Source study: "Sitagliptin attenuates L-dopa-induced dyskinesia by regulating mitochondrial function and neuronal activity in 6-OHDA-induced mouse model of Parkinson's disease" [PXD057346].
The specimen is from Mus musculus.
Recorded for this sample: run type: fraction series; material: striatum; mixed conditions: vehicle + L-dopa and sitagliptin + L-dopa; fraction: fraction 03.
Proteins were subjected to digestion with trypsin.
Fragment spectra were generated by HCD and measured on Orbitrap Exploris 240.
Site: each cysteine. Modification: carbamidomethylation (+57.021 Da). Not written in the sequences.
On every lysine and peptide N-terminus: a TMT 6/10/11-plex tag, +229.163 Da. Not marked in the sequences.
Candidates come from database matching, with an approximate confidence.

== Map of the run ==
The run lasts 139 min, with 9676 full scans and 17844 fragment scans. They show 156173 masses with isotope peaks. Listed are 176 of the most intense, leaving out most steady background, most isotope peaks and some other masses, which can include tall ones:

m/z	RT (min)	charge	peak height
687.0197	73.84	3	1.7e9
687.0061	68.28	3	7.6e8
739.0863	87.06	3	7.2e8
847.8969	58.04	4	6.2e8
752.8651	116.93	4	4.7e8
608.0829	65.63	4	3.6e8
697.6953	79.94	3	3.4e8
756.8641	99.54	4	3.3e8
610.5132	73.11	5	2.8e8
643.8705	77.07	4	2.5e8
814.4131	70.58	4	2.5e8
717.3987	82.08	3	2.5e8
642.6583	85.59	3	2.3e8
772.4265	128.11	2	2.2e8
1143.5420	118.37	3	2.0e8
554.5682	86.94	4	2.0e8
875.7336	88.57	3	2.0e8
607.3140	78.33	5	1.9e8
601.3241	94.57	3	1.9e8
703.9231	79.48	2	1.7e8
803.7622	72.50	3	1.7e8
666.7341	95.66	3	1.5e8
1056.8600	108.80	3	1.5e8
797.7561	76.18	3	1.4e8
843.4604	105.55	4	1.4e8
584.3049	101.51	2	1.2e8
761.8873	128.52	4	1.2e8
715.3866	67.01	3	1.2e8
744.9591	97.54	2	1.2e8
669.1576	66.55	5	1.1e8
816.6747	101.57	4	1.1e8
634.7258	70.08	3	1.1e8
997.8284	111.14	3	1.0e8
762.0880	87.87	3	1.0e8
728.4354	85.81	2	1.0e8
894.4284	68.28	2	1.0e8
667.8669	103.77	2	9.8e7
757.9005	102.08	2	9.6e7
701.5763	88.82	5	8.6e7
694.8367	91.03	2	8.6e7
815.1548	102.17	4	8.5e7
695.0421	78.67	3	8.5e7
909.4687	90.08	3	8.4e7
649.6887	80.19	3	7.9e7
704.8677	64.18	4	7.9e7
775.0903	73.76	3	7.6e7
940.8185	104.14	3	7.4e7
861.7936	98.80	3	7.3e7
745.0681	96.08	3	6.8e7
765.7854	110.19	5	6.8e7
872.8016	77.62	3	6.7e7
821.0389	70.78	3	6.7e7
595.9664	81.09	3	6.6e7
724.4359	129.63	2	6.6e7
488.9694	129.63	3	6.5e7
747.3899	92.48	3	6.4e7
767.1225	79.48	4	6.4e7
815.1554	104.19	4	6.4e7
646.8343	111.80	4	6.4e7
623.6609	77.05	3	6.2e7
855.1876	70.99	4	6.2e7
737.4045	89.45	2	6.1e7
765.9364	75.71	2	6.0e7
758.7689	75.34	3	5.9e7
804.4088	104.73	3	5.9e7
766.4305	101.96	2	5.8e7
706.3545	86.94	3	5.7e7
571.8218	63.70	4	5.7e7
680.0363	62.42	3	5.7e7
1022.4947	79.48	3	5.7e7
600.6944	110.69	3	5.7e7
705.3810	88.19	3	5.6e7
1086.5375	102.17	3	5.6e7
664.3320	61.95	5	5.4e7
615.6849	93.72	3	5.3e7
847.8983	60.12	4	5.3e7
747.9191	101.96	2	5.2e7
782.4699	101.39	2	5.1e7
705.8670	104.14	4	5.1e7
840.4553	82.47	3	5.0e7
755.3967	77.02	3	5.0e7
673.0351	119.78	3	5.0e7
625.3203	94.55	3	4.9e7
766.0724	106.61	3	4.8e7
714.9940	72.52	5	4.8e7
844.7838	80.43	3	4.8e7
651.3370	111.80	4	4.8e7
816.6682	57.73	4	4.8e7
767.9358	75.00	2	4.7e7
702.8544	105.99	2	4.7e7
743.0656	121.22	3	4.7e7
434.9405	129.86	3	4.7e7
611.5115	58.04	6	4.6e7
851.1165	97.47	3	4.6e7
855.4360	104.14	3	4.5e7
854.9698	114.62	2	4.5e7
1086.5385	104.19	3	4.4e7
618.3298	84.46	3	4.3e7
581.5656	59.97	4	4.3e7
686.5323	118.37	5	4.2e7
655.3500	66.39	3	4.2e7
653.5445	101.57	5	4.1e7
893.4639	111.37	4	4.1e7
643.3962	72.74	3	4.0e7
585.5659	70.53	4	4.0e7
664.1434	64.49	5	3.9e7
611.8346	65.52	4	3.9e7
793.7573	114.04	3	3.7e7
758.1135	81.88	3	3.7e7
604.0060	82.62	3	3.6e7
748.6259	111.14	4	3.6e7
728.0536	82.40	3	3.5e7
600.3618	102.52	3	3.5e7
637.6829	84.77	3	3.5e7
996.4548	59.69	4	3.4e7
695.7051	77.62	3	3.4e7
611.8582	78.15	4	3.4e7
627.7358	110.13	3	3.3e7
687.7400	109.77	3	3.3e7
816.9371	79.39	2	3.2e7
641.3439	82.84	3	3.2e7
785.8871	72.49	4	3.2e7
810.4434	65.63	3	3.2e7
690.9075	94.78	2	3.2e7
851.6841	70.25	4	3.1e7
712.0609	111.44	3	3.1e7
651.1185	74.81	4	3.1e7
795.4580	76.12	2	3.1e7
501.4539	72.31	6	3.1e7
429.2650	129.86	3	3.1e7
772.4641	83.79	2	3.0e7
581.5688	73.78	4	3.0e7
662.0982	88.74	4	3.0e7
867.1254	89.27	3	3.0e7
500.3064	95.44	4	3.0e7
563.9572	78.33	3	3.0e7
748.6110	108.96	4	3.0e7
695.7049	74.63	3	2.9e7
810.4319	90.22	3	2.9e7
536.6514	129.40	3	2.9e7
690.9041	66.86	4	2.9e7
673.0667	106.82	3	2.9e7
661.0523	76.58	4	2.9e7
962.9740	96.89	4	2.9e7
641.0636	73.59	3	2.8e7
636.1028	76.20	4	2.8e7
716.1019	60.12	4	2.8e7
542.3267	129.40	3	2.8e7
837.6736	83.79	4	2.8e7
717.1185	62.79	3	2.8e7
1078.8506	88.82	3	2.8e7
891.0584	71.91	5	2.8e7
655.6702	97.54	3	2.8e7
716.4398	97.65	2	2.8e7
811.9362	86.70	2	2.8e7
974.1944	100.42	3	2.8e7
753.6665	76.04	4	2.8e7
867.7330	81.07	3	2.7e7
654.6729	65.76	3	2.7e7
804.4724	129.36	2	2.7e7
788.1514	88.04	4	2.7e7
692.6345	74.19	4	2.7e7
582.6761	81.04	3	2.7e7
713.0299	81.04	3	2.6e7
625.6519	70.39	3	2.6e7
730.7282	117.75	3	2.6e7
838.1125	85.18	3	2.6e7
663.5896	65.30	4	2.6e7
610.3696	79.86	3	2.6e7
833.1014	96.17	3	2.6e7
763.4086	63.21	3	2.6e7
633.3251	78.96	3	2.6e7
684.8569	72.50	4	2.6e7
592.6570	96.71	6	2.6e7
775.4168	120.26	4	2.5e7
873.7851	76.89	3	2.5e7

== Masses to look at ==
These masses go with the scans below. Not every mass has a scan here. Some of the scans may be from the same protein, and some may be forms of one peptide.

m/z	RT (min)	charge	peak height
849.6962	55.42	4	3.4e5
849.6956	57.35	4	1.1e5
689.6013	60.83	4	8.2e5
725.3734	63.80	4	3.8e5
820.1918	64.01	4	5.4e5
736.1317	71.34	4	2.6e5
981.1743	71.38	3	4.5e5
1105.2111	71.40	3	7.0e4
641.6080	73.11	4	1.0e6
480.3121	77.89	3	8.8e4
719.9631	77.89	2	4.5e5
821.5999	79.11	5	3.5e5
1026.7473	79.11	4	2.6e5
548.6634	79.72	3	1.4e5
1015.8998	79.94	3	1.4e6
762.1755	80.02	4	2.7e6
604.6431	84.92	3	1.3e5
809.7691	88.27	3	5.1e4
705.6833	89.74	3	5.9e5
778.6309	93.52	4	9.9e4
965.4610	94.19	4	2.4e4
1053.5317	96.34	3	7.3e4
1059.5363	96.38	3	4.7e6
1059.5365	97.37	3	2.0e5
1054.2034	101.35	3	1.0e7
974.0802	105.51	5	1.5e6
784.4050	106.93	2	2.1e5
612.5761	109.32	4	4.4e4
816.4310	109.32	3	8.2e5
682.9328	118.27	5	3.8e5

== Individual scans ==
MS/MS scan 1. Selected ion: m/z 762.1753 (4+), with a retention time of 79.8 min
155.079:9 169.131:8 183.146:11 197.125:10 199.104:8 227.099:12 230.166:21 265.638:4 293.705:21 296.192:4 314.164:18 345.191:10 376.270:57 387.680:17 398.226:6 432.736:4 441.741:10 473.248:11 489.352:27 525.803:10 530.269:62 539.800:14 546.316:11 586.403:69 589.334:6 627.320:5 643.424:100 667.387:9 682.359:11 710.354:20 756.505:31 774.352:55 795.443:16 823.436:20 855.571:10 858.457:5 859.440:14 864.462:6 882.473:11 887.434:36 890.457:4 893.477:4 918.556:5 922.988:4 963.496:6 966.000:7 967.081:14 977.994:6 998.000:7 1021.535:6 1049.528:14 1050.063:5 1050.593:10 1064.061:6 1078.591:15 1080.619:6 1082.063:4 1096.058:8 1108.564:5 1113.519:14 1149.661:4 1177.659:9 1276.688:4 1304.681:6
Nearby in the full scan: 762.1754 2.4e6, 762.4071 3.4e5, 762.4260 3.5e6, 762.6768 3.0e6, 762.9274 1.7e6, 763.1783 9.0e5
Fragment annotation: y1 +K (376.270) | y2 +I (489.352) | y3 +P (586.403) | y3(2+) (293.705) | y4 +G (643.424) | y5 +L (756.505) | y6 +V (855.571) | y13(2+) (918.556) | y14(2+) +P (967.081) | b1 +D (345.191) | b2 +Q (473.248) | b3 +G (530.269) | b4 +P (627.320) | b5 +M[Oxidation] (774.352) | b6 +L (887.434) | b8 +PE (1113.519) | b12(2+) (890.457) | b14(2+) +QS (998.000) | b16(2+) +PV (1096.058) | b5-CH4SO (710.354) | b6-CH4SO (823.436) | b8-CH4SO (1049.528) | a6 (859.440) | internal GP (155.079) | internal PV-CO (169.131) | internal PV (197.125) | internal PE-CO (199.104) | internal PE (227.099) | internal PVV (296.192) | internal PPKN[Deamidated] (667.387) | internal PPKN[Deamidated]Q (795.443) | internal PPKN[Deamidated]QS (882.473) | internal PEPPKN[Deamidated] (893.477) | cleaved tag (230.166)
Best candidate: DQGPM[Oxidation]LPEPPKN[Deamidated]QSPVVLGPIK
Reliability: probable

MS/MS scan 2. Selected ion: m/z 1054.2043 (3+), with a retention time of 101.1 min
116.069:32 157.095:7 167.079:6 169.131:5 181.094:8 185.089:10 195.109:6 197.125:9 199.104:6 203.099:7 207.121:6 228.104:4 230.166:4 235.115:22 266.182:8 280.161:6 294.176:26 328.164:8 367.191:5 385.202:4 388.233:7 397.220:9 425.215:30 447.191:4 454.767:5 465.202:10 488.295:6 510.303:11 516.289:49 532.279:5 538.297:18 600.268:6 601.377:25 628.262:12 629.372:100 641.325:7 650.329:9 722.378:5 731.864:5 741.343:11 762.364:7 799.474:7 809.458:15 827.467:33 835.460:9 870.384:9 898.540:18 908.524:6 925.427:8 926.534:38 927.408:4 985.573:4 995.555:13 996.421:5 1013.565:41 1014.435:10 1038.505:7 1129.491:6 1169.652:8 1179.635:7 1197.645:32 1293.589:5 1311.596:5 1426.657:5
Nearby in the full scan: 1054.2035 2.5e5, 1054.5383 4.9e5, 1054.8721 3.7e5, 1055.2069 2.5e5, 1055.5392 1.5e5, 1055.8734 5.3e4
Fragment annotation: y1 +P (116.069) | y2 +S (203.099) | y10 (1129.491) | y13 +PTV (1426.657) | b2 +GT (388.233) | b3 +Q (516.289) | b4 +L (629.372) | b6 +PT (827.467) | b7 +V (926.534) | b8 +S (1013.565) | b10 +PS (1197.645) | y2-H2O (185.089) | y9-H2O (1014.435) | y12-H2O (1311.596) | b6-H2O (809.458) | b7-H2O (908.524) | b8-H2O (995.555) | b10-H2O (1179.635) | a3 (488.295) | a4 (601.377) | a6 (799.474) | a7 (898.540) | a8 (985.573) | a10 (1169.652) | internal PV-CO (169.131) | internal PT-H2O (181.094) | internal PP (195.109) | internal PV (197.125) | internal PT (199.104) | internal PH-CO (207.121) | internal PH (235.115) | internal PPV (294.176) | internal PVM (328.164) | internal PTVS (385.202) | internal PPVM (425.215) | internal PHTE (465.202) | internal PTVPH (532.279) | internal PPVMI (538.297) | internal PHTEY (628.262) | internal PHTEYI (741.343) | cleaved tag (230.166)
Best candidate: GTQLPTVSPSPPVMIPTVPHTEYIEGSP
Reliability: probable

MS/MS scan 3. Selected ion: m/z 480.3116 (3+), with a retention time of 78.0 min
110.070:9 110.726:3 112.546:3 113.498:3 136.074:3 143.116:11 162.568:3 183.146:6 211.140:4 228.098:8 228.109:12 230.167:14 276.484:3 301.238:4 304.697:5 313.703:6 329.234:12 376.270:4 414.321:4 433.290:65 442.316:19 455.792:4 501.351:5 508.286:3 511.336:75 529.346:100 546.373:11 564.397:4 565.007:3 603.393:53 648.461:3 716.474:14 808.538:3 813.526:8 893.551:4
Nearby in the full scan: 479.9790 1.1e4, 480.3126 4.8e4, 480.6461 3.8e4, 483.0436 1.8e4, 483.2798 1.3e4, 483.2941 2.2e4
Fragment annotation: y1 +K (376.270) | y2 +G (433.290) | y3 +L (546.373) | y4 +G (603.393) | y5 +L (716.474) | y6 +P (813.526) | y7(2+) +P (455.792) | b1 +V (329.234) | b2 +I (442.316) | b3 +S (529.346) | b7 (893.551) | b3-H2O (511.336) | a1 (301.238) | a2 (414.321) | a3 (501.351) | internal PL-CO (183.146) | internal PL (211.140) | cleaved tag (230.167)
Best candidate: VISPPLGLGK
Reliability: secure

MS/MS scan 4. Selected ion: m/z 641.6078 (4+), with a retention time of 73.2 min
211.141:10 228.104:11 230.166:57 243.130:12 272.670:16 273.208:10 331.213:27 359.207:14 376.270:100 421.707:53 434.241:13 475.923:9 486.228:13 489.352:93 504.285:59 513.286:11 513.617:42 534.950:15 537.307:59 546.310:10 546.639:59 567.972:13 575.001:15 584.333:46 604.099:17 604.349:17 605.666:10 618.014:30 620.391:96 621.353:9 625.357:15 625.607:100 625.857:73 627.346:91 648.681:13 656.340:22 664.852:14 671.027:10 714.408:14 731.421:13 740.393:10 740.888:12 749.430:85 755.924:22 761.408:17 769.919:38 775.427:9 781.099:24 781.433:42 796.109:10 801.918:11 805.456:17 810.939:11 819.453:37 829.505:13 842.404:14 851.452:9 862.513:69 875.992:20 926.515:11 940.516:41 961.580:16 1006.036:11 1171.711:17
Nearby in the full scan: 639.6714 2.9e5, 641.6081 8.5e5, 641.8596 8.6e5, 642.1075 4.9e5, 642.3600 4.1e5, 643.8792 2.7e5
Fragment annotation: y1 +K (376.270) | y2 +L (489.352) | y3 +M (620.391) | y4 +E (749.430) | y5 +L (862.513) | y6 +V (961.580) | y8 +PL (1171.711) | y10(2+) +EK (829.505) | b1 +E (359.207) | b9(2+) (801.918) | b9(3+) (534.950) | b10(2+) +V (851.452) | b10(3+) (567.972) | b11(3+) +L (605.666) | b12(3+) +E (648.681) | y4-H2O (731.421) | b5-CH4SO (842.404) | a1 (331.213) | parent-CH4SO(4+) (625.607) | cleaved tag (230.166) | parent-CH4SO(4+) 13C (625.857)
Best candidate: EM[Oxidation]REDEKPLVLEMLK
Reliability: secure

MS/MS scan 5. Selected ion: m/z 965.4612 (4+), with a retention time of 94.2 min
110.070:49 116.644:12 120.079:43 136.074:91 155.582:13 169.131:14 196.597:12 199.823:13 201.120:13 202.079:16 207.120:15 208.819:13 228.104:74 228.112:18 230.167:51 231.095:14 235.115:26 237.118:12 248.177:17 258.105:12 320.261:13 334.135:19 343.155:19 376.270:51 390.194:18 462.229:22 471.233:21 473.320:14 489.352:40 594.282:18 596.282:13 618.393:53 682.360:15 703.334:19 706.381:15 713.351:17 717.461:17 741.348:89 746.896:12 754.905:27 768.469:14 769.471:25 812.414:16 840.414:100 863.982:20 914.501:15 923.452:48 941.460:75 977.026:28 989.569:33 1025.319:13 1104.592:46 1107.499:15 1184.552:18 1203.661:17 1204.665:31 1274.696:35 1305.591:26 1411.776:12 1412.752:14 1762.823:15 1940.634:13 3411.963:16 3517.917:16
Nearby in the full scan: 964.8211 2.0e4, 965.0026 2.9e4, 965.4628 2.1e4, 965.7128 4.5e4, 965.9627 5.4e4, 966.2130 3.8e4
Fragment annotation: y1 +K (376.270) | y2 +L (489.352) | y3 +E (618.393) | y4 +V (717.461) | y7 +GNT (989.569) | y8 +D (1104.592) | y9 +V (1203.661) | y10 +A (1274.696) | y11(2+) +H (706.381) | y12(2+) +P (754.905) | b1 +C (390.194) | b3 +FG (594.282) | b4 +F (741.348) | b5 +V (840.414) | b6 +T (941.460) | b9 +YSN (1305.591) | b6-H2O (923.452) | a4 (713.351) | internal VT (201.120) | internal SN (202.079) | internal PH-CO (207.120) | internal PH (235.115) | internal ADA (258.105) | internal NVE (343.155) | imm. H (110.070) | imm. F (120.079) | imm. Y (136.074) | cleaved tag (230.167)
Best candidate: CFGFVTYSNVEEADAAMAASPHAVDGNTVELK
Reliability: secure

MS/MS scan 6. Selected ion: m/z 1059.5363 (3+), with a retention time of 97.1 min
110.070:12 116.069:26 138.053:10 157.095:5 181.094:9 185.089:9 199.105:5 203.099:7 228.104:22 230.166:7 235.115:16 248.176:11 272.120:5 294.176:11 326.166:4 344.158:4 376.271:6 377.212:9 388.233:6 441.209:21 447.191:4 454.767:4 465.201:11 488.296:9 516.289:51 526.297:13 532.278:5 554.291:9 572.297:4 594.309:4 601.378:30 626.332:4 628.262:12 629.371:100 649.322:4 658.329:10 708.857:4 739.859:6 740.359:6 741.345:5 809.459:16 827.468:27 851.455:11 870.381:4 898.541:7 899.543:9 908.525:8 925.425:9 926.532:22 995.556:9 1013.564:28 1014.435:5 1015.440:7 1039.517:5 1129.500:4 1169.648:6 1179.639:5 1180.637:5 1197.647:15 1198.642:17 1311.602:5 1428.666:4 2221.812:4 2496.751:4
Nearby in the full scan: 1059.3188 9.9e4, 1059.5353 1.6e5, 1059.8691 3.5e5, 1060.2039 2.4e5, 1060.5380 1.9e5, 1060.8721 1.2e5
Against scan 2, the neutral mass is about 16.00 Da heavier. Shared peaks include that scan's b4, b6, b7, b8, b10, y1, y2 and y10.
Fragment annotation: y1 +P (116.069) | y2 +S (203.099) | y10 (1129.500) | b2 +GT (388.233) | b3 +Q (516.289) | b4 +L (629.371) | b6 +PT (827.468) | b7 +V (926.532) | b8 +S (1013.564) | b10 +PS (1197.647) | y2-H2O (185.089) | y9-H2O (1014.435) | y12-H2O (1311.602) | b6-H2O (809.459) | b7-H2O (908.525) | b8-H2O (995.556) | b10-H2O (1179.639) | a3 (488.296) | a4 (601.378) | a7 (898.541) | a10 (1169.648) | internal PT-H2O (181.094) | internal PT (199.105) | internal PH (235.115) | internal SPS (272.120) | internal PPV (294.176) | internal PVM[Oxidation] (344.158) | internal PPVM[Oxidation] (441.209) | internal PHTE (465.201) | internal PTVPH (532.278) | internal PPVM[Oxidation]I (554.291) | internal PHTEY (628.262) | internal PHTEYI (741.345) | imm. H (110.070) | cleaved tag (230.166) | a7 13C (899.543) | y9-H2O 13C (1015.440) | b10-H2O 13C (1180.637) | b10 13C (1198.642)
Best candidate: GTQLPTVSPSPPVM[Oxidation]IPTVPHTEYIEGSP
Reliability: probable

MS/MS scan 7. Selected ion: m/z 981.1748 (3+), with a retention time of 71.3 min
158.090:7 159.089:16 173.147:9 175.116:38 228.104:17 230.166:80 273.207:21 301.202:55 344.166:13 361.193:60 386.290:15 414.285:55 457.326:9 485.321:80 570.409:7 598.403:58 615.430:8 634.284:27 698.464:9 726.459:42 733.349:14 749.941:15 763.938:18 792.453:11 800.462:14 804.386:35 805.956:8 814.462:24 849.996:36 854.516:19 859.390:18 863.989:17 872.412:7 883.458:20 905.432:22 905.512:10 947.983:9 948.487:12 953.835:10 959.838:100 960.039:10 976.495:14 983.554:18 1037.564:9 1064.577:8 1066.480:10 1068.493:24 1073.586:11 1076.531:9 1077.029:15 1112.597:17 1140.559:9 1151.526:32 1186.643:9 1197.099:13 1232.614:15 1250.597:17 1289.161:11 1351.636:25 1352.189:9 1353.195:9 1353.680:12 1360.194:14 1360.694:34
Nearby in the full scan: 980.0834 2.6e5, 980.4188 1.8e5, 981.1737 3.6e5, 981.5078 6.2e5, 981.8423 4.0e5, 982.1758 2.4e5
Fragment annotation: y1 +R (175.116) | y2 +W (361.193) | y5 +GSE (634.284) | y6 +V (733.349) | y7 +A (804.386) | y8 +T (905.432) | y9 +Y (1068.493) | b1 +A (301.202) | b2 +L (414.285) | b3 +A (485.321) | b4 +L (598.403) | b5 +Q (726.459) | b6 +Q (854.516) | b7 +E (983.554) | b8 +E (1112.597) | b10(2+) +GK (763.938) | b11(2+) +T (814.462) | b12(2+) +V (863.989) | y1-NH3 (158.090) | y2-NH3 (344.166) | y10-CH4SO (1151.526) | y11-CH4SO (1250.597) | y12-CH4SO (1351.636) | b11-NH3(2+) (805.956) | a1 (273.207) | a2 (386.290) | a3 (457.326) | a4 (570.409) | a5 (698.464) | parent-CH4SO(3+) (959.838) | imm. W (159.089) | cleaved tag (230.166)
Best candidate: ALALQQEEGKTVM[Oxidation]YTAVGSEWR
Reliability: secure

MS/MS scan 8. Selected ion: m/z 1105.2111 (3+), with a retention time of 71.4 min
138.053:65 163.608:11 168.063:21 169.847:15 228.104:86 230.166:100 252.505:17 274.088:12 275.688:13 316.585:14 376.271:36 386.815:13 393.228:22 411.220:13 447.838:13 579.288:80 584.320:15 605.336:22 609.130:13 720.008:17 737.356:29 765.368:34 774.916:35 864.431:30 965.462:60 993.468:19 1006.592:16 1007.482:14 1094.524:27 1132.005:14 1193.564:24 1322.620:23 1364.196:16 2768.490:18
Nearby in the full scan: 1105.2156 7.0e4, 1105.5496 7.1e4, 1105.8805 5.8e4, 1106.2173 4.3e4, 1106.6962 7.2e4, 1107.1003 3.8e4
Fragment annotation: y1 +K (376.271) | y4 +GGD (605.336) | y5 +C (765.368) | y6 +V (864.431) | y7 +E (993.468) | y8 +T (1094.524) | y10(2+) +PK (774.916) | b1 +Y (393.228) | b3 +AD (579.288) | b5 +GT (737.356) | b7 +ID (965.462) | b9 +VE (1193.564) | b10 +E (1322.620) | cleaved tag (230.166)
Best candidate: YADGTIDVEEVTENPKTEVCGGDK
Reliability: secure

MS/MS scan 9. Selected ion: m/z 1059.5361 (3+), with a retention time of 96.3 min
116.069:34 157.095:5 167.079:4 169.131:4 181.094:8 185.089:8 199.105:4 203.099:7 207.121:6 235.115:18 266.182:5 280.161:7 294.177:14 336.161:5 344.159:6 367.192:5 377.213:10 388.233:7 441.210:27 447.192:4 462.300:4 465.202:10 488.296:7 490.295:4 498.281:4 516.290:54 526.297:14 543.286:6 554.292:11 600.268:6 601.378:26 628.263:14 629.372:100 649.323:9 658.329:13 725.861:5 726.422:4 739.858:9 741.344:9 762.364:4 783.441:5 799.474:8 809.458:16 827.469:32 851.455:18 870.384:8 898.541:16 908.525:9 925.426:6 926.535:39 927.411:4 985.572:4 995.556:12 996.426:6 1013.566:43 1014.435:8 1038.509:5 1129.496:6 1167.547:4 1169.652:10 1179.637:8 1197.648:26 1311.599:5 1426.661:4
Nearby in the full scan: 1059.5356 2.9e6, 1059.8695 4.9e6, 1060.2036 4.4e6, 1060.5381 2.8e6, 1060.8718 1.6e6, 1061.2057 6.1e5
Same precursor as scan 6. Recurring here: scan 6's b4, b6, b7, b8, b10, y1, y2 and y10.
Fragment annotation: y1 +P (116.069) | y2 +S (203.099) | y10 (1129.496) | y13 +PTV (1426.661) | b2 +GT (388.233) | b3 +Q (516.290) | b4 +L (629.372) | b5 +P (726.422) | b6 +T (827.469) | b7 +V (926.535) | b8 +S (1013.566) | b10 +PS (1197.648) | y2-H2O (185.089) | y9-H2O (1014.435) | y12-H2O (1311.599) | b3-H2O (498.281) | b6-H2O (809.458) | b7-H2O (908.525) | b8-H2O (995.556) | b10-H2O (1179.637) | a3 (488.296) | a4 (601.378) | a6 (799.474) | a7 (898.541) | a8 (985.572) | a10 (1169.652) | internal PT-H2O (181.094) | internal PT (199.105) | internal PH-CO (207.121) | internal PH (235.115) | internal PPV (294.177) | internal PHT (336.161) | internal PVM[Oxidation] (344.159) | internal PPVM[Oxidation] (441.210) | internal PHTE (465.202) | internal PPVM[Oxidation]I (554.292) | internal PHTEY (628.263) | internal PHTEYI (741.344)
Best candidate: GTQLPTVSPSPPVM[Oxidation]IPTVPHTEYIEGSP
Reliability: probable

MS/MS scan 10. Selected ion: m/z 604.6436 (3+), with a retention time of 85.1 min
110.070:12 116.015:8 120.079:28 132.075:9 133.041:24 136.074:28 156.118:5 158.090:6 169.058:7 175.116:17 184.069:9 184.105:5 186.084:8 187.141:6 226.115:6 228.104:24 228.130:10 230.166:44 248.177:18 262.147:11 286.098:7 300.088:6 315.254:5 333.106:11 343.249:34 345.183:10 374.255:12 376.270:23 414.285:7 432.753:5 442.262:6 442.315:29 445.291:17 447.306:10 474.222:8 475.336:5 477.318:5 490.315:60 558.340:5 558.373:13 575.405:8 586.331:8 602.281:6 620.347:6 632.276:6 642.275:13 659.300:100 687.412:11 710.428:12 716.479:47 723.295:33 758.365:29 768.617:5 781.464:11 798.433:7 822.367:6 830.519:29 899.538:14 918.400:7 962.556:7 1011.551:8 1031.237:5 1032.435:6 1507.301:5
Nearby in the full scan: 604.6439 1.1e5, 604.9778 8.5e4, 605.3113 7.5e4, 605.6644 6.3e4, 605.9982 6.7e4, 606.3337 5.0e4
Fragment annotation: y1 +R (175.116) | y2 +S (262.147) | y6 (723.295) | y7 +V (822.367) | b1 +L (343.249) | b2 +F (490.315) | b4 +LL (716.479) | b5 +N (830.519) | y1-NH3 (158.090) | y3-CH4SO (345.183) | y4-CH4SO (474.222) | y5-CH4SO (602.281) | y6-CH4SO (659.300) | y7-CH4SO (758.365) | y8-CH4SO (918.400) | y9-CH4SO (1032.435) | a1 (315.254) | a3 (575.405) | imm. F (120.079) | imm. C(cam) (133.041) | cleaved tag (230.166)
Best candidate: LFLLNCVGQEM[Oxidation]SR
Reliability: probable

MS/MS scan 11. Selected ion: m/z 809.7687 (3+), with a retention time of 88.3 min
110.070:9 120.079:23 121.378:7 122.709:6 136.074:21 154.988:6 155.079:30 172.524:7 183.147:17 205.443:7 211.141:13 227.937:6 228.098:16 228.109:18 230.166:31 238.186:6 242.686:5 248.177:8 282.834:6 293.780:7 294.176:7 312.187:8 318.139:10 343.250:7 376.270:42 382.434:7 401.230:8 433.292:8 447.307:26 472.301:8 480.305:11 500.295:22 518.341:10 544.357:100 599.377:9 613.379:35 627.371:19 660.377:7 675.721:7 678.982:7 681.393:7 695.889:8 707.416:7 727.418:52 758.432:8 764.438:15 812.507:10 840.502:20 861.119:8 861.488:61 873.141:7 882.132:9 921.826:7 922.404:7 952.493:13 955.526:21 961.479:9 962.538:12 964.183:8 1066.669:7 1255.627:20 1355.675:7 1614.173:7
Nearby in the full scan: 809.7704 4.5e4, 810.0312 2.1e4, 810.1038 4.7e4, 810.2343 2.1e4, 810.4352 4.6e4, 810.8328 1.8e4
Fragment annotation: y1 +K (376.270) | y2 +A (447.307) | y3 +P (544.357) | y4 +Y (707.416) | y5 +G (764.438) | y6 +P (861.488) | y7 +T (962.538) | b2 +GN (401.230) | b3 +V (500.295) | b4 +L (613.379) | b5 +N (727.418) | b6 +L (840.502) | b7 +N[Deamidated] (955.526) | b11 (1255.627) | a3 (472.301) | a6 (812.507) | internal PG (155.079) | internal PL-CO (183.147) | internal PL (211.141) | internal PLT-H2O (294.176) | internal PLT (312.187) | internal PGY (318.139) | imm. Y (136.074) | cleaved tag (230.166)
Best candidate: GNVLNLN[Deamidated]GAGDPLTPGYPAK
Reliability: probable

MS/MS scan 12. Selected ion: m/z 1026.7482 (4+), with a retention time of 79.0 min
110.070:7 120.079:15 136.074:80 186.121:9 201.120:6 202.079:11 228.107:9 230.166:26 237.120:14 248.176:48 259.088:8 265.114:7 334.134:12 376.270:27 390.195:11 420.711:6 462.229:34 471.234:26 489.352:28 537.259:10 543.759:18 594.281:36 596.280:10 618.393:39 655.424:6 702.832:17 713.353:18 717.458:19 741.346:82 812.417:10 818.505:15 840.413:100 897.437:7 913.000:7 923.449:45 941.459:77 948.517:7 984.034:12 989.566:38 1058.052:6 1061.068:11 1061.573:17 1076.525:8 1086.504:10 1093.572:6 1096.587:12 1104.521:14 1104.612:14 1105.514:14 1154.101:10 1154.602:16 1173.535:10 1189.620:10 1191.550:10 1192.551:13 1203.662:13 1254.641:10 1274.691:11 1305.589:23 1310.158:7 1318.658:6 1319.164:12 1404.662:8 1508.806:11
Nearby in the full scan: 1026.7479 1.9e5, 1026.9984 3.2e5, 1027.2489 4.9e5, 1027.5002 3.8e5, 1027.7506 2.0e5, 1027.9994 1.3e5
Fragment annotation: y1 +K (376.270) | y2 +L (489.352) | y3 +E (618.393) | y4 +V (717.458) | y5 +T (818.505) | y7 +GN (989.566) | y9 +VD (1203.662) | y10 +A (1274.691) | y12 +PH (1508.806) | imm. H (110.070) | imm. F (120.079) | imm. Y (136.074) | cleaved tag (230.166)
Best candidate: SRCFGFVTYSNVEEADAAMAASPHAVDGNTVELK with an M+2 precursor
Reliability: probable

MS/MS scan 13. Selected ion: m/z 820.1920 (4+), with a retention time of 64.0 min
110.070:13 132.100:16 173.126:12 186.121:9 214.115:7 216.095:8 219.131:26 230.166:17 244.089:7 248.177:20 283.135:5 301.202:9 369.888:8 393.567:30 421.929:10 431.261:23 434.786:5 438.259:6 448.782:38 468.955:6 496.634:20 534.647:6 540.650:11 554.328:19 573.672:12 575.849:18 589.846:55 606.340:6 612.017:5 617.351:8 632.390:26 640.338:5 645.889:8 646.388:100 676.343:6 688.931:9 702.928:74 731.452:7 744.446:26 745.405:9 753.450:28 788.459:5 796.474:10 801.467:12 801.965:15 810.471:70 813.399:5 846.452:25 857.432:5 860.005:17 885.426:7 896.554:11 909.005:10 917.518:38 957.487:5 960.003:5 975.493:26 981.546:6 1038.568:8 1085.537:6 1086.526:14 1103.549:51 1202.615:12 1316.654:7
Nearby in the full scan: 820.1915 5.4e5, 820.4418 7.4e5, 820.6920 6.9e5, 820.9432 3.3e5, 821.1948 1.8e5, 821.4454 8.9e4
Fragment annotation: y1 +I (132.100) | y2 +S (219.131) | y5 +RLE (617.351) | y6 +Q (745.405) | y7 +T (846.452) | y8 +E (975.493) | y9 +Q (1103.549) | y10 +V (1202.615) | y11 +N (1316.654) | b1 +A (301.202) | b2 +H (438.259) | b4 +TK (896.554) | b4(2+) (448.782) | b6(2+) +PN (554.328) | b6(3+) (369.888) | b7(2+) +A (589.846) | b7(3+) (393.567) | b8(2+) +L (646.388) | b8(3+) (431.261) | b9(2+) +L (702.928) | b9(3+) (468.955) | b10(2+) +T (753.450) | b11(2+) +N (810.471) | b11(3+) (540.650) | b12(2+) +V (860.005) | b12(3+) (573.672) | b13(2+) +D (917.518) | b13(3+) (612.017) | b14(2+) +Q (981.546) | b15(2+) +N (1038.568) | y8-H2O (957.487) | y9-H2O (1085.537) | y9-NH3 (1086.526) | b10-H2O(2+) (744.446) | b11-H2O(2+) (801.467) | b11-NH3(2+) (801.965) | b13-NH3(2+) (909.005) | internal NV-CO (186.121) | internal NV (214.115) | internal TN (216.095) | internal DQ (244.089) | internal PNA (283.135) | imm. H (110.070) | cleaved tag (230.166)
Best candidate: AHTKPNALLTNVDQNVQETQRLESI
Reliability: secure

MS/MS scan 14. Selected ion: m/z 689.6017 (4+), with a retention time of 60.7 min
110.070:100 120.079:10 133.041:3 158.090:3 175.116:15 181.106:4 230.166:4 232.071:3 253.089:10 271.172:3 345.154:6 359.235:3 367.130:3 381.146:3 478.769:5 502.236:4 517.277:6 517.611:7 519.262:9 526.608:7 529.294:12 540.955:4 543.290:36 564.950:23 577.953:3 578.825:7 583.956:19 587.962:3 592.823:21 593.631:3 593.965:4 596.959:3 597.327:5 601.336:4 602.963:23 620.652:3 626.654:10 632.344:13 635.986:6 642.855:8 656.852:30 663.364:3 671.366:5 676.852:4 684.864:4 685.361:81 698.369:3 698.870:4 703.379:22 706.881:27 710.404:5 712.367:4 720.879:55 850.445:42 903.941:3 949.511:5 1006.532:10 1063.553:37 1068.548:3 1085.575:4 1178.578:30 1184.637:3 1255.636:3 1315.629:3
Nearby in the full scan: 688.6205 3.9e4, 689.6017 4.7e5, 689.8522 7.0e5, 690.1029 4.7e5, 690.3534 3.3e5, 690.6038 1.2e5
Fragment annotation: y1 +R (175.116) | y3 +AL (359.235) | y4 +C (519.262) | y5 +L (632.344) | y6 +A (703.379) | y7 +F (850.445) | y8 +V (949.511) | y9 +G (1006.532) | y10 +G (1063.553) | y11 +D (1178.578) | y12 +H (1315.629) | b7(2+) (478.769) | b8 +E (1085.575) | b8(2+) (543.290) | b9 +V (1184.637) | b9(2+) (592.823) | b10(2+) +Q (656.852) | b11(2+) +G (685.361) | b12(2+) +A (720.879) | b13(3+) +H (526.608) | b14(3+) +D (564.950) | b15(3+) +G (583.956) | b16(2+) +G (903.941) | b16(3+) (602.963) | b17(3+) +V (635.986) | y1-NH3 (158.090) | y2-NH3 (271.172) | y4-NH3 (502.236) | b4-NH3 (597.327) | b5-NH3 (710.404) | b8-NH3 (1068.548) | b11-NH3(2+) (676.852) | b12-NH3(2+) (712.367) | internal CA (232.071) | internal HD (253.089) | internal ALC (345.154) | internal HDGG (367.130) | internal GAHD (381.146) | imm. H (110.070) | imm. F (120.079) | imm. C(cam) (133.041) | cleaved tag (230.166)
Best candidate: GGNRITQEVQGAHDGGVFALCALR
Reliability: secure

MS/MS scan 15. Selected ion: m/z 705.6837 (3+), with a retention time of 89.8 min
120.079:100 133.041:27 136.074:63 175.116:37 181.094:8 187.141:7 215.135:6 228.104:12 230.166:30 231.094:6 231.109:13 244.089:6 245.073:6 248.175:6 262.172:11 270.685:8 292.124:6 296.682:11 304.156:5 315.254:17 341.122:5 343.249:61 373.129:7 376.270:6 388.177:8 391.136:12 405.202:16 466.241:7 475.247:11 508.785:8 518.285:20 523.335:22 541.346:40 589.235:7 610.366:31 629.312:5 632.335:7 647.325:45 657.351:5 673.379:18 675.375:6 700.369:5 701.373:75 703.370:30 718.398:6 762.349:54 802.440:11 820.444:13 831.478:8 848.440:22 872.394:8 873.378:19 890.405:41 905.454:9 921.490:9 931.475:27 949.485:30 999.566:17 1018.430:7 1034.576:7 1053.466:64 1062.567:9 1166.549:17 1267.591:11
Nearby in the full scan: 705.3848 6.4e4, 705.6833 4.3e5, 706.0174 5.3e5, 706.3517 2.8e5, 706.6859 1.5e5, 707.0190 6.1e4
Fragment annotation: y1 +R (175.116) | y2 +E (304.156) | y3 +T (405.202) | y4 +I (518.285) | y5 +E (647.325) | y6 +D (762.349) | y7 +Q (890.405) | y8 +Y (1053.466) | y9 +L (1166.549) | y10 +T (1267.591) | b1 +I (343.249) | b3 +PT (541.346) | b4 +C (701.373) | b5 +F (848.440) | b6 +T (949.485) | b7 +L (1062.567) | y3-NH3 (388.177) | y5-H2O (629.312) | y7-H2O (872.394) | y7-NH3 (873.378) | b3-H2O (523.335) | b6-H2O (931.475) | a1 (315.254) | a4 (673.379) | a5 (820.444) | a6 (921.490) | a7 (1034.576) | internal TL-CO (187.141) | internal TL (215.135) | internal TE (231.094) | internal QD (244.089) | internal DE (245.073) | internal YQ (292.124) | internal QDE (373.129) | imm. F (120.079) | imm. C(cam) (133.041) | imm. Y (136.074) | cleaved tag (230.166)
Best candidate: IPTCFTLYQDEITER
Reliability: secure

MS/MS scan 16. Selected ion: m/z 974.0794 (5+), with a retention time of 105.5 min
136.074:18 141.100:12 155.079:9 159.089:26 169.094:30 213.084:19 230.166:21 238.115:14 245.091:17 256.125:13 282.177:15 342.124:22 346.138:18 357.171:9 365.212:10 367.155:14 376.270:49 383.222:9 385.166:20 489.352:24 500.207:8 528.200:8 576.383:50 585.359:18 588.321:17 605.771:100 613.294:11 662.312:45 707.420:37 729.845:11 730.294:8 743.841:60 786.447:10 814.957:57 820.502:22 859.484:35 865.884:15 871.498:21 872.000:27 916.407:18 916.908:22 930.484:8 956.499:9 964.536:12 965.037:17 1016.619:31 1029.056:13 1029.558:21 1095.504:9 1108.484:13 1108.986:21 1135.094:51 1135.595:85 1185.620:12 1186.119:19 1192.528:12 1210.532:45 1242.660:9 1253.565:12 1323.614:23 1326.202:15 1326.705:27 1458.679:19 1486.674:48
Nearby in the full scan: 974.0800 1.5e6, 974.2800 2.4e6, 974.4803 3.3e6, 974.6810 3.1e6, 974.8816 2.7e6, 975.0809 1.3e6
Fragment annotation: y1 +K (376.270) | y2 +L (489.352) | y3 +S (576.383) | y4 +M (707.420) | y5 +L (820.502) | y7 +PV (1016.619) | y12(2+) (786.447) | y13(2+) +G (814.957) | y14(2+) +L (871.498) | y15(2+) +W (964.536) | y16(2+) +E (1029.056) | y18(2+) +PD (1135.094) | y19(2+) +T (1185.620) | y22(2+) +PAL (1326.202) | b3 +RSD (588.321) | b7 (1095.504) | b8 +D (1210.532) | b8(2+) (605.771) | b9 +I (1323.614) | b9(2+) (662.312) | b10 +Y (1486.674) | b10(2+) (743.841) | b12(2+) +PM[Oxidation] (865.884) | b13(2+) +T (916.407) | b17(2+) (1108.484) | b19(2+) +PA (1192.528) | a10 (1458.679) | internal PA-CO (141.100) | internal PG (155.079) | internal PA (169.094) | internal PD (213.084) | internal TPG-H2O (238.115) | internal PM[Oxidation] (245.091) | internal TPG (256.125) | internal PAL (282.177) | internal PDE (342.124) | internal PM[Oxidation]T (346.138) | internal TPGT (357.171) | internal PALT (383.222) | internal PGTE (385.166) | internal PM[Oxidation]TPG (500.207) | internal PDEW (528.200) | imm. Y (136.074) | imm. W (159.089) | cleaved tag (230.166) | y14(2+) 13C (872.000) | b13(2+) 13C (916.908) | y15(2+) 13C (965.037) | y16(2+) 13C (1029.558) | b17(2+) 13C (1108.986) | y18(2+) 13C (1135.595) | y19(2+) 13C (1186.119) | y22(2+) 13C (1326.705)
Best candidate: RSDSYQEDIYPM[Oxidation]TPGTEPALTPDEWLGGINRDPVLMSLK
Reliability: secure

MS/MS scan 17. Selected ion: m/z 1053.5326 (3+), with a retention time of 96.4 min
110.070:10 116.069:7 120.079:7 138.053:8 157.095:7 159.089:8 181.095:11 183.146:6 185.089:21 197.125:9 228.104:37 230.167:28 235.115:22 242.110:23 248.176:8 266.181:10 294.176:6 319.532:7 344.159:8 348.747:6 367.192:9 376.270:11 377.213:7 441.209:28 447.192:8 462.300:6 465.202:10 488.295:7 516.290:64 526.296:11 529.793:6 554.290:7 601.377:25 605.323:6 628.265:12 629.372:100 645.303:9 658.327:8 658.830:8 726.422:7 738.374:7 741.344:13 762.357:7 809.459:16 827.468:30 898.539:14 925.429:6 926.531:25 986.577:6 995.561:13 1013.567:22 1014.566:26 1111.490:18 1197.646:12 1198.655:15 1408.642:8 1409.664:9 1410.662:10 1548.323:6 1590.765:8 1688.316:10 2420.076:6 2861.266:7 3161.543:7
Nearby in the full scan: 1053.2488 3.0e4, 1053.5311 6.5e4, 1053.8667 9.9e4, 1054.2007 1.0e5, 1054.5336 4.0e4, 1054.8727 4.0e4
Fragment annotation: y1 +P (116.069) | y2 +S[Dehydrated] (185.089) | y3 +G (242.110) | y10 (1111.490) | y13 +PTV (1408.642) | b3 +GTQ (516.290) | b4 +L (629.372) | b5 +P (726.422) | b6 +T (827.468) | b7 +V (926.531) | b8 +S (1013.567) | b10 +PS (1197.646) | b6-H2O (809.459) | b8-H2O (995.561) | a3 (488.295) | a4 (601.377) | a7 (898.539) | internal PPV (294.176) | internal PVM[Oxidation] (344.159) | internal PPVM[Oxidation] (441.209) | internal PHTE (465.202) | internal PPVM[Oxidation]I (554.290) | internal PHTEY (628.265) | internal PHTEYI (741.344) | imm. H (110.070) | cleaved tag (230.167) | b8 13C (1014.566) | b10 13C (1198.655)
Best candidate: GTQLPTVSPSPPVM[Oxidation]IPTVPHTEYIEGS[Dehydrated]P
Reliability: outside chance
Lower-ranked matches: GTQLPTVSPSPPVM[Oxidation]IPTVPHT[Dehydrated]EYIEGSP (outside chance)

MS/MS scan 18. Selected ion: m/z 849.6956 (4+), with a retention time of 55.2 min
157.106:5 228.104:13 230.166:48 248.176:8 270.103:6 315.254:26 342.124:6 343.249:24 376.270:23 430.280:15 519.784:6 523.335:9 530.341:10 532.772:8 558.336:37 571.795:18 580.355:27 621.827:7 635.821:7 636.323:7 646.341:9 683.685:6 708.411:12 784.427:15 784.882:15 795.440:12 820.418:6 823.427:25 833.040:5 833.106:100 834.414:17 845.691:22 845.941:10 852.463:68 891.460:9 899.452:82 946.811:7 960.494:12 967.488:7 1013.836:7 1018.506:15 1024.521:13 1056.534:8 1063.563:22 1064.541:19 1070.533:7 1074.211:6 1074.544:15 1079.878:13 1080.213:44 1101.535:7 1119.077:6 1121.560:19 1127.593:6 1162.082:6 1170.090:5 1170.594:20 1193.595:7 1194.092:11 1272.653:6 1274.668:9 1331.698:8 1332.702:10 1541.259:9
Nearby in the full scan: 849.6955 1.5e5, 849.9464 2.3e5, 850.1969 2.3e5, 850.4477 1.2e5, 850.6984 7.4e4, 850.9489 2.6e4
Fragment annotation: y1 +K (376.270) | y2 +F (523.335) | y3 +G (580.355) | y4 +Q (708.411) | y5 +S (795.440) | y6 +G (852.463) | y7 +D (967.488) | y8 +P (1064.541) | y8(2+) (532.772) | y9 +G (1121.560) | y11 +PL (1331.698) | y18(2+) (1063.563) | y19(2+) +Q (1127.593) | y21(3+) +SR (833.106) | y24(3+) +PED (946.811) | y26(3+) +SQ (1018.506) | b1 +I (343.249) | b2 +S (430.280) | b3 +Q (558.336) | b5 +PE (784.427) | b6 +D (899.452) | b8(2+) +SR (571.795) | b9(2+) +Q (635.821) | b12(2+) +PSN (784.882) | b13(2+) +V (834.414) | b15(3+) +IR (646.341) | b21(2+) (1272.653) | y19-NH3(2+) (1119.077) | b15-NH3(2+) (960.494) | b16-NH3(2+) (1024.521) | a1 (315.254) | a3 (530.341) | internal GPD (270.103) | internal PED (342.124) | cleaved tag (230.166) | b9(2+) 13C (636.323) | y11 13C (1332.702)
Best candidate: ISQPEDSRQPSNVIRQPLGPDGSQGFK
Reliability: secure

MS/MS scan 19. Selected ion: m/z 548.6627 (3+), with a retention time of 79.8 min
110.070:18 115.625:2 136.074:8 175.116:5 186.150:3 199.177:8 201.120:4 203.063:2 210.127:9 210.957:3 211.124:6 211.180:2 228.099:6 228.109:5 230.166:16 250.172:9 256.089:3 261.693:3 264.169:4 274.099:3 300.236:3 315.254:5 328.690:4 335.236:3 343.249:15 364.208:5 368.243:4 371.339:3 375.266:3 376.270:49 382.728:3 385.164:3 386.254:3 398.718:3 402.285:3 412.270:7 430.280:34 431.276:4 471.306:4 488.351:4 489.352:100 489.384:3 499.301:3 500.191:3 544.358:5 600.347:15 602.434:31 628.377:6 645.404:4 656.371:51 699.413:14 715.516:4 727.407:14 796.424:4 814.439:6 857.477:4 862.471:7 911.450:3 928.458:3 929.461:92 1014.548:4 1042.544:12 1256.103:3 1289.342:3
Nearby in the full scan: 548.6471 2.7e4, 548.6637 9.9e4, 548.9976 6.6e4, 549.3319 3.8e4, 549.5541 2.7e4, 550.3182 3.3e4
Fragment annotation: y1 +K (376.270) | y2 +I (489.352) | y3 +I (602.434) | y4 +L (715.516) | b1 +L (343.249) | b2 +S (430.280) | b4 +PE (656.371) | b5 +A (727.407) | b6 +S (814.439) | b7 +D (929.461) | b8 +L (1042.544) | b2-H2O (412.270) | b6-H2O (796.424) | b7-H2O (911.450) | a1 (315.254) | a2 (402.285) | a4 (628.377) | a5 (699.413) | a8 (1014.548) | internal SD (203.063) | internal ASD-H2O (256.089) | internal ASD (274.099) | internal SPEA (385.164) | internal PEASD (500.191) | cleaved tag (230.166)
Best candidate: LSPEASDLIIK
Reliability: secure

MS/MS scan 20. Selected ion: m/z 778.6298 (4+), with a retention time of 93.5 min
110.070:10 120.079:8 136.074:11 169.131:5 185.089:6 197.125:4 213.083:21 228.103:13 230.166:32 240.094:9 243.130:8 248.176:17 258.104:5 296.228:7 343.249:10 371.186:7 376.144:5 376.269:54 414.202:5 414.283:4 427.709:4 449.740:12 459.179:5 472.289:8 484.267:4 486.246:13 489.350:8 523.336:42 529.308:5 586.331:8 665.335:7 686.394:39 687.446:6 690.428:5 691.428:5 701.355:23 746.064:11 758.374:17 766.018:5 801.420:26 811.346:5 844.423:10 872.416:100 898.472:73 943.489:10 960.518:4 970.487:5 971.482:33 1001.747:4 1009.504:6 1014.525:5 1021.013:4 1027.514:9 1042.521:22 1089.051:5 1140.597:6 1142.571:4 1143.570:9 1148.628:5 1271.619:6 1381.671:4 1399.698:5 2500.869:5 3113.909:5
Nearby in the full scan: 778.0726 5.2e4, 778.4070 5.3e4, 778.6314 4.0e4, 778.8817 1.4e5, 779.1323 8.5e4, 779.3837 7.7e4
Fragment annotation: y1 +K (376.269) | y2 +F (523.336) | y3 +Y (686.394) | y4 +D (801.420) | y5 +P (898.472) | y5(2+) (449.740) | y6 +E (1027.514) | y7 +L (1140.597) | b1 +I (343.249) | b2 +E (472.289) | b3 +G (529.308) | b4 +G (586.331) | b5 +N[Deamidated] (701.355) | b6 +G (758.374) | b7 +N (872.416) | b8 +V (971.482) | b9 +A (1042.521) | b10 +T (1143.570) | b11 +Q (1271.619) | y6-H2O (1009.504) | b12-H2O (1381.671) | a7 (844.423) | a8 (943.489) | a9 (1014.525) | internal PD-CO (185.089) | internal PD (213.083) | internal EQ-H2O (240.094) | internal LE (243.130) | internal EQ (258.104) | internal LEQ (371.186) | internal PDY (376.144) | internal QQN[Deamidated]S (459.179) | internal LEQL (484.267) | imm. F (120.079) | imm. Y (136.074) | cleaved tag (230.166)
Best candidate: IEGGN[Deamidated]GNVATQQN[Deamidated]SLEQLEPDYFK
Reliability: favoured
Lower-ranked matches: IEGGN[Deamidated]GNVATQQNSLEQ[Deamidated]LEPDYFK (outside chance); IEGGN[Deamidated]GNVATQQNSLEQLEPDYFK with an M+1 precursor (outside chance); IEGGN[Deamidated]GNVATQQ[Deamidated]NSLEQLEPDYFK (outside chance)

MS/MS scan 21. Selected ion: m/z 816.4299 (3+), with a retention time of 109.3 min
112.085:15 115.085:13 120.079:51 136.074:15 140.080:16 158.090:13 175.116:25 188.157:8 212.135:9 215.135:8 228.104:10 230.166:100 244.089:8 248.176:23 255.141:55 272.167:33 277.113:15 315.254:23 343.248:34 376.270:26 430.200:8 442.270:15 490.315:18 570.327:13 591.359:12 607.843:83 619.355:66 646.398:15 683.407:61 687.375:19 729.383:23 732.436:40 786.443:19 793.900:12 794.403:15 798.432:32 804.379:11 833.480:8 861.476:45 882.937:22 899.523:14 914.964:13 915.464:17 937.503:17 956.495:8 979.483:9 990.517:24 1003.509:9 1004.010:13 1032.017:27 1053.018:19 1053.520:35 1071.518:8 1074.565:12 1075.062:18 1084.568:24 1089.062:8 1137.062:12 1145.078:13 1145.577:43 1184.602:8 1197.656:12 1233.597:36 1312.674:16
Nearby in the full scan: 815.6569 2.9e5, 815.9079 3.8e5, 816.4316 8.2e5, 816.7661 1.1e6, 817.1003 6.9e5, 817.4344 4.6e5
Fragment annotation: y1 +R (175.116) | y2 +P (272.167) | y4 +GL (442.270) | y5 +Q (570.327) | y6 +I (683.407) | y7 +D (798.432) | y10(2+) +LFR (607.843) | y12(2+) +QD (729.383) | y13(2+) +E (793.900) | y15(2+) +LE (914.964) | y16(2+) +E (979.483) | y17(2+) +F (1053.018) | b1 +L (343.248) | b2 +F (490.315) | b3 +E (619.355) | b4 +L (732.436) | b5 +E (861.476) | b6 +E (990.517) | b8 +QD (1233.597) | b12(2+) (882.937) | b14(2+) +IQ (1003.509) | b15(2+) +G (1032.017) | y1-NH3 (158.090) | y2-NH3 (255.141) | y8-NH3 (937.503) | y9-NH3 (1084.568) | y10-NH3 (1197.656) | y11-NH3 (1312.674) | a1 (315.254) | a3 (591.359) | a5 (833.480) | internal QD (244.089) | internal FE (277.113) | imm. R-NH3 (112.085) | imm. F (120.079) | cleaved tag (230.166) | y13(2+) 13C (794.403) | y15(2+) 13C (915.464) | b14(2+) 13C (1004.010) | y17(2+) 13C (1053.520)
Best candidate: LFELEEQDLFRDIQGLPR
Reliability: secure

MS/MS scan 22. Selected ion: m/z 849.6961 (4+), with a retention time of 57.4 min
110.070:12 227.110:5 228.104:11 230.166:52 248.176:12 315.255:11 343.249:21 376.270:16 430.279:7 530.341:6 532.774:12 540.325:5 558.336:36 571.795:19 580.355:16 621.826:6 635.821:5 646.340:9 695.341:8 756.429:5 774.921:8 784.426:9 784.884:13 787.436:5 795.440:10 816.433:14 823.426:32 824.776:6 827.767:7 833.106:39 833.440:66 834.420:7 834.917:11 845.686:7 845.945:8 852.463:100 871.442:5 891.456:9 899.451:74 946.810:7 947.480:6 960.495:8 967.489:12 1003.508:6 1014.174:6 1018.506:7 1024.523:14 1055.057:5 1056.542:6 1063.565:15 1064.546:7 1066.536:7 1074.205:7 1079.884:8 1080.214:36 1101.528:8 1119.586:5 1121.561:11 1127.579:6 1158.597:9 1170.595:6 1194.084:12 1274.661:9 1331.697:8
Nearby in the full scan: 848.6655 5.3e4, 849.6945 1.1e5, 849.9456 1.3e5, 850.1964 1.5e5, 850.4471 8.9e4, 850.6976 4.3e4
The same precursor as scan 18, but 2 min later. Recurring here: that scan's y8, y8(2+), y9, y11, y18(2+), y21(3+), y24(3+) and y26(3+).
Fragment annotation: y1 +K (376.270) | y3 +GF (580.355) | y5 +SQ (795.440) | y6 +G (852.463) | y7 +D (967.489) | y8 +P (1064.546) | y8(2+) (532.774) | y9 +G (1121.561) | y11 +PL (1331.697) | y18(2+) (1063.565) | y21(3+) +SRQ (833.106) | y22(3+) +D (871.442) | y24(3+) +PE (946.810) | y26(3+) +SQ (1018.506) | b1 +I (343.249) | b2 +S (430.279) | b3 +Q (558.336) | b5 +PE (784.426) | b6 +D (899.451) | b8(2+) +SR (571.795) | b9(2+) +Q (635.821) | b12(2+) +PSN (784.884) | b13(2+) +V (834.420) | b15(3+) +IR (646.340) | y18-NH3(2+) (1055.057) | b3-H2O (540.325) | b15-NH3(2+) (960.495) | b16-NH3(2+) (1024.523) | a1 (315.255) | a3 (530.341) | a5 (756.429) | cleaved tag (230.166) | y21(3+) 13C (833.440) | b13(2+) 13C (834.917)
Best candidate: ISQPEDSRQPSNVIRQPLGPDGSQGFK
Reliability: secure

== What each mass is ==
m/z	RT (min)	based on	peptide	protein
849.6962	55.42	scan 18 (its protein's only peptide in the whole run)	ISQPEDSRQPSNVIRQPLGPDGSQGFK	Szrd1 (rests on one peptide)
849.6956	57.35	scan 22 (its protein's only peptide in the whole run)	ISQPEDSRQPSNVIRQPLGPDGSQGFK	Szrd1 (rests on one peptide)
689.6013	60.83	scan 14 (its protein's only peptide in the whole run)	GGNRITQEVQGAHDGGVFALCALR	Eml2 (rests on one peptide)
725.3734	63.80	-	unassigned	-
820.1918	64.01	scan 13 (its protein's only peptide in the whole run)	AHTKPNALLTNVDQNVQETQRLESI	Lrfn5 (rests on one peptide)
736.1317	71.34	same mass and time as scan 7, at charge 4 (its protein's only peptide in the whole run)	ALALQQEEGKTVM[Oxidation]YTAVGSEWR	Bcs1l (rests on one peptide)
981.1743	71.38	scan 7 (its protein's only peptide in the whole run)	ALALQQEEGKTVM[Oxidation]YTAVGSEWR	Bcs1l (rests on one peptide)
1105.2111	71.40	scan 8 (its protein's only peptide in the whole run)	YADGTIDVEEVTENPKTEVCGGDK	Igf1r (rests on one peptide)
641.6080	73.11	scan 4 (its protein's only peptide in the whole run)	EM[Oxidation]REDEKPLVLEMLK	Nat14 (rests on one peptide)
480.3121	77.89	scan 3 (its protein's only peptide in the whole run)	VISPPLGLGK	Cacna1a (rests on one peptide)
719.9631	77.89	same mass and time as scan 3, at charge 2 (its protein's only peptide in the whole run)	VISPPLGLGK	Cacna1a (rests on one peptide)
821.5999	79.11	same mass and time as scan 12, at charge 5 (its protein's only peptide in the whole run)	SRCFGFVTYSNVEEADAAMAASPHAVDGNTVELK with an M+2 precursor	Hnrnpa0 (rests on one peptide)
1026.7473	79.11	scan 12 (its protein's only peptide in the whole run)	SRCFGFVTYSNVEEADAAMAASPHAVDGNTVELK with an M+2 precursor	Hnrnpa0 (rests on one peptide)
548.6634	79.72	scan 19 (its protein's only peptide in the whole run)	LSPEASDLIIK	Lats1 (rests on one peptide)
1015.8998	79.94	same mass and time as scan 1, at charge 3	DQGPM[Oxidation]LPEPPKN[Deamidated]QSPVVLGPIK	Map6
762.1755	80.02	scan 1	DQGPM[Oxidation]LPEPPKN[Deamidated]QSPVVLGPIK	Map6
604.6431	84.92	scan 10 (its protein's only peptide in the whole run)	LFLLNCVGQEM[Oxidation]SR	Syt16 (rests on one peptide)
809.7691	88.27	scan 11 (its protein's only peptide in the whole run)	GNVLNLN[Deamidated]GAGDPLTPGYPAK	Naalad2 (rests on one peptide)
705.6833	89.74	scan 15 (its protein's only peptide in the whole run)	IPTCFTLYQDEITER	Atg5 (rests on one peptide)
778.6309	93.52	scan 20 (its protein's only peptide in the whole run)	IEGGN[Deamidated]GNVATQQN[Deamidated]SLEQLEPDYFK (modification uncertain)	Ebag9 (rests on one peptide)
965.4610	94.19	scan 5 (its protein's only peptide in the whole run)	CFGFVTYSNVEEADAAMAASPHAVDGNTVELK	Hnrnpa0 (rests on one peptide)
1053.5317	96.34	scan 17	GTQLPTVSPSPPVM[Oxidation]IPTVPHTEYIEGS[Dehydrated]P (only a guess)	Map6, if the peptide is right
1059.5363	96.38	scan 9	GTQLPTVSPSPPVM[Oxidation]IPTVPHTEYIEGSP	Map6
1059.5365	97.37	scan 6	GTQLPTVSPSPPVM[Oxidation]IPTVPHTEYIEGSP	Map6
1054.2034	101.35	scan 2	GTQLPTVSPSPPVMIPTVPHTEYIEGSP	Map6
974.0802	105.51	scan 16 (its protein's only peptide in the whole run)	RSDSYQEDIYPM[Oxidation]TPGTEPALTPDEWLGGINRDPVLMSLK	Coro2b (rests on one peptide)
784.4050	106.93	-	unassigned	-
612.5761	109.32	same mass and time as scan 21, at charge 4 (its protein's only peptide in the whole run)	LFELEEQDLFRDIQGLPR	Ehd2 (rests on one peptide)
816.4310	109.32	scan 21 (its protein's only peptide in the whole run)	LFELEEQDLFRDIQGLPR	Ehd2 (rests on one peptide)
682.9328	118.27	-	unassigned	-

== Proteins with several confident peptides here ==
- Scans 1, 2, 6 and 9: 2 peptides of Microtubule-associated protein 6 (Map6, Q7TSJ2). These scans cover residues 819-840 and 879-906 of its 906 residues. Scan 17 may belong here too.
- Scans 5 and 12: 2 peptides of Heterogeneous nuclear ribonucleoprotein A0 (Hnrnpa0, Q9CX86). These scans cover residues 47-80 of its 305 residues.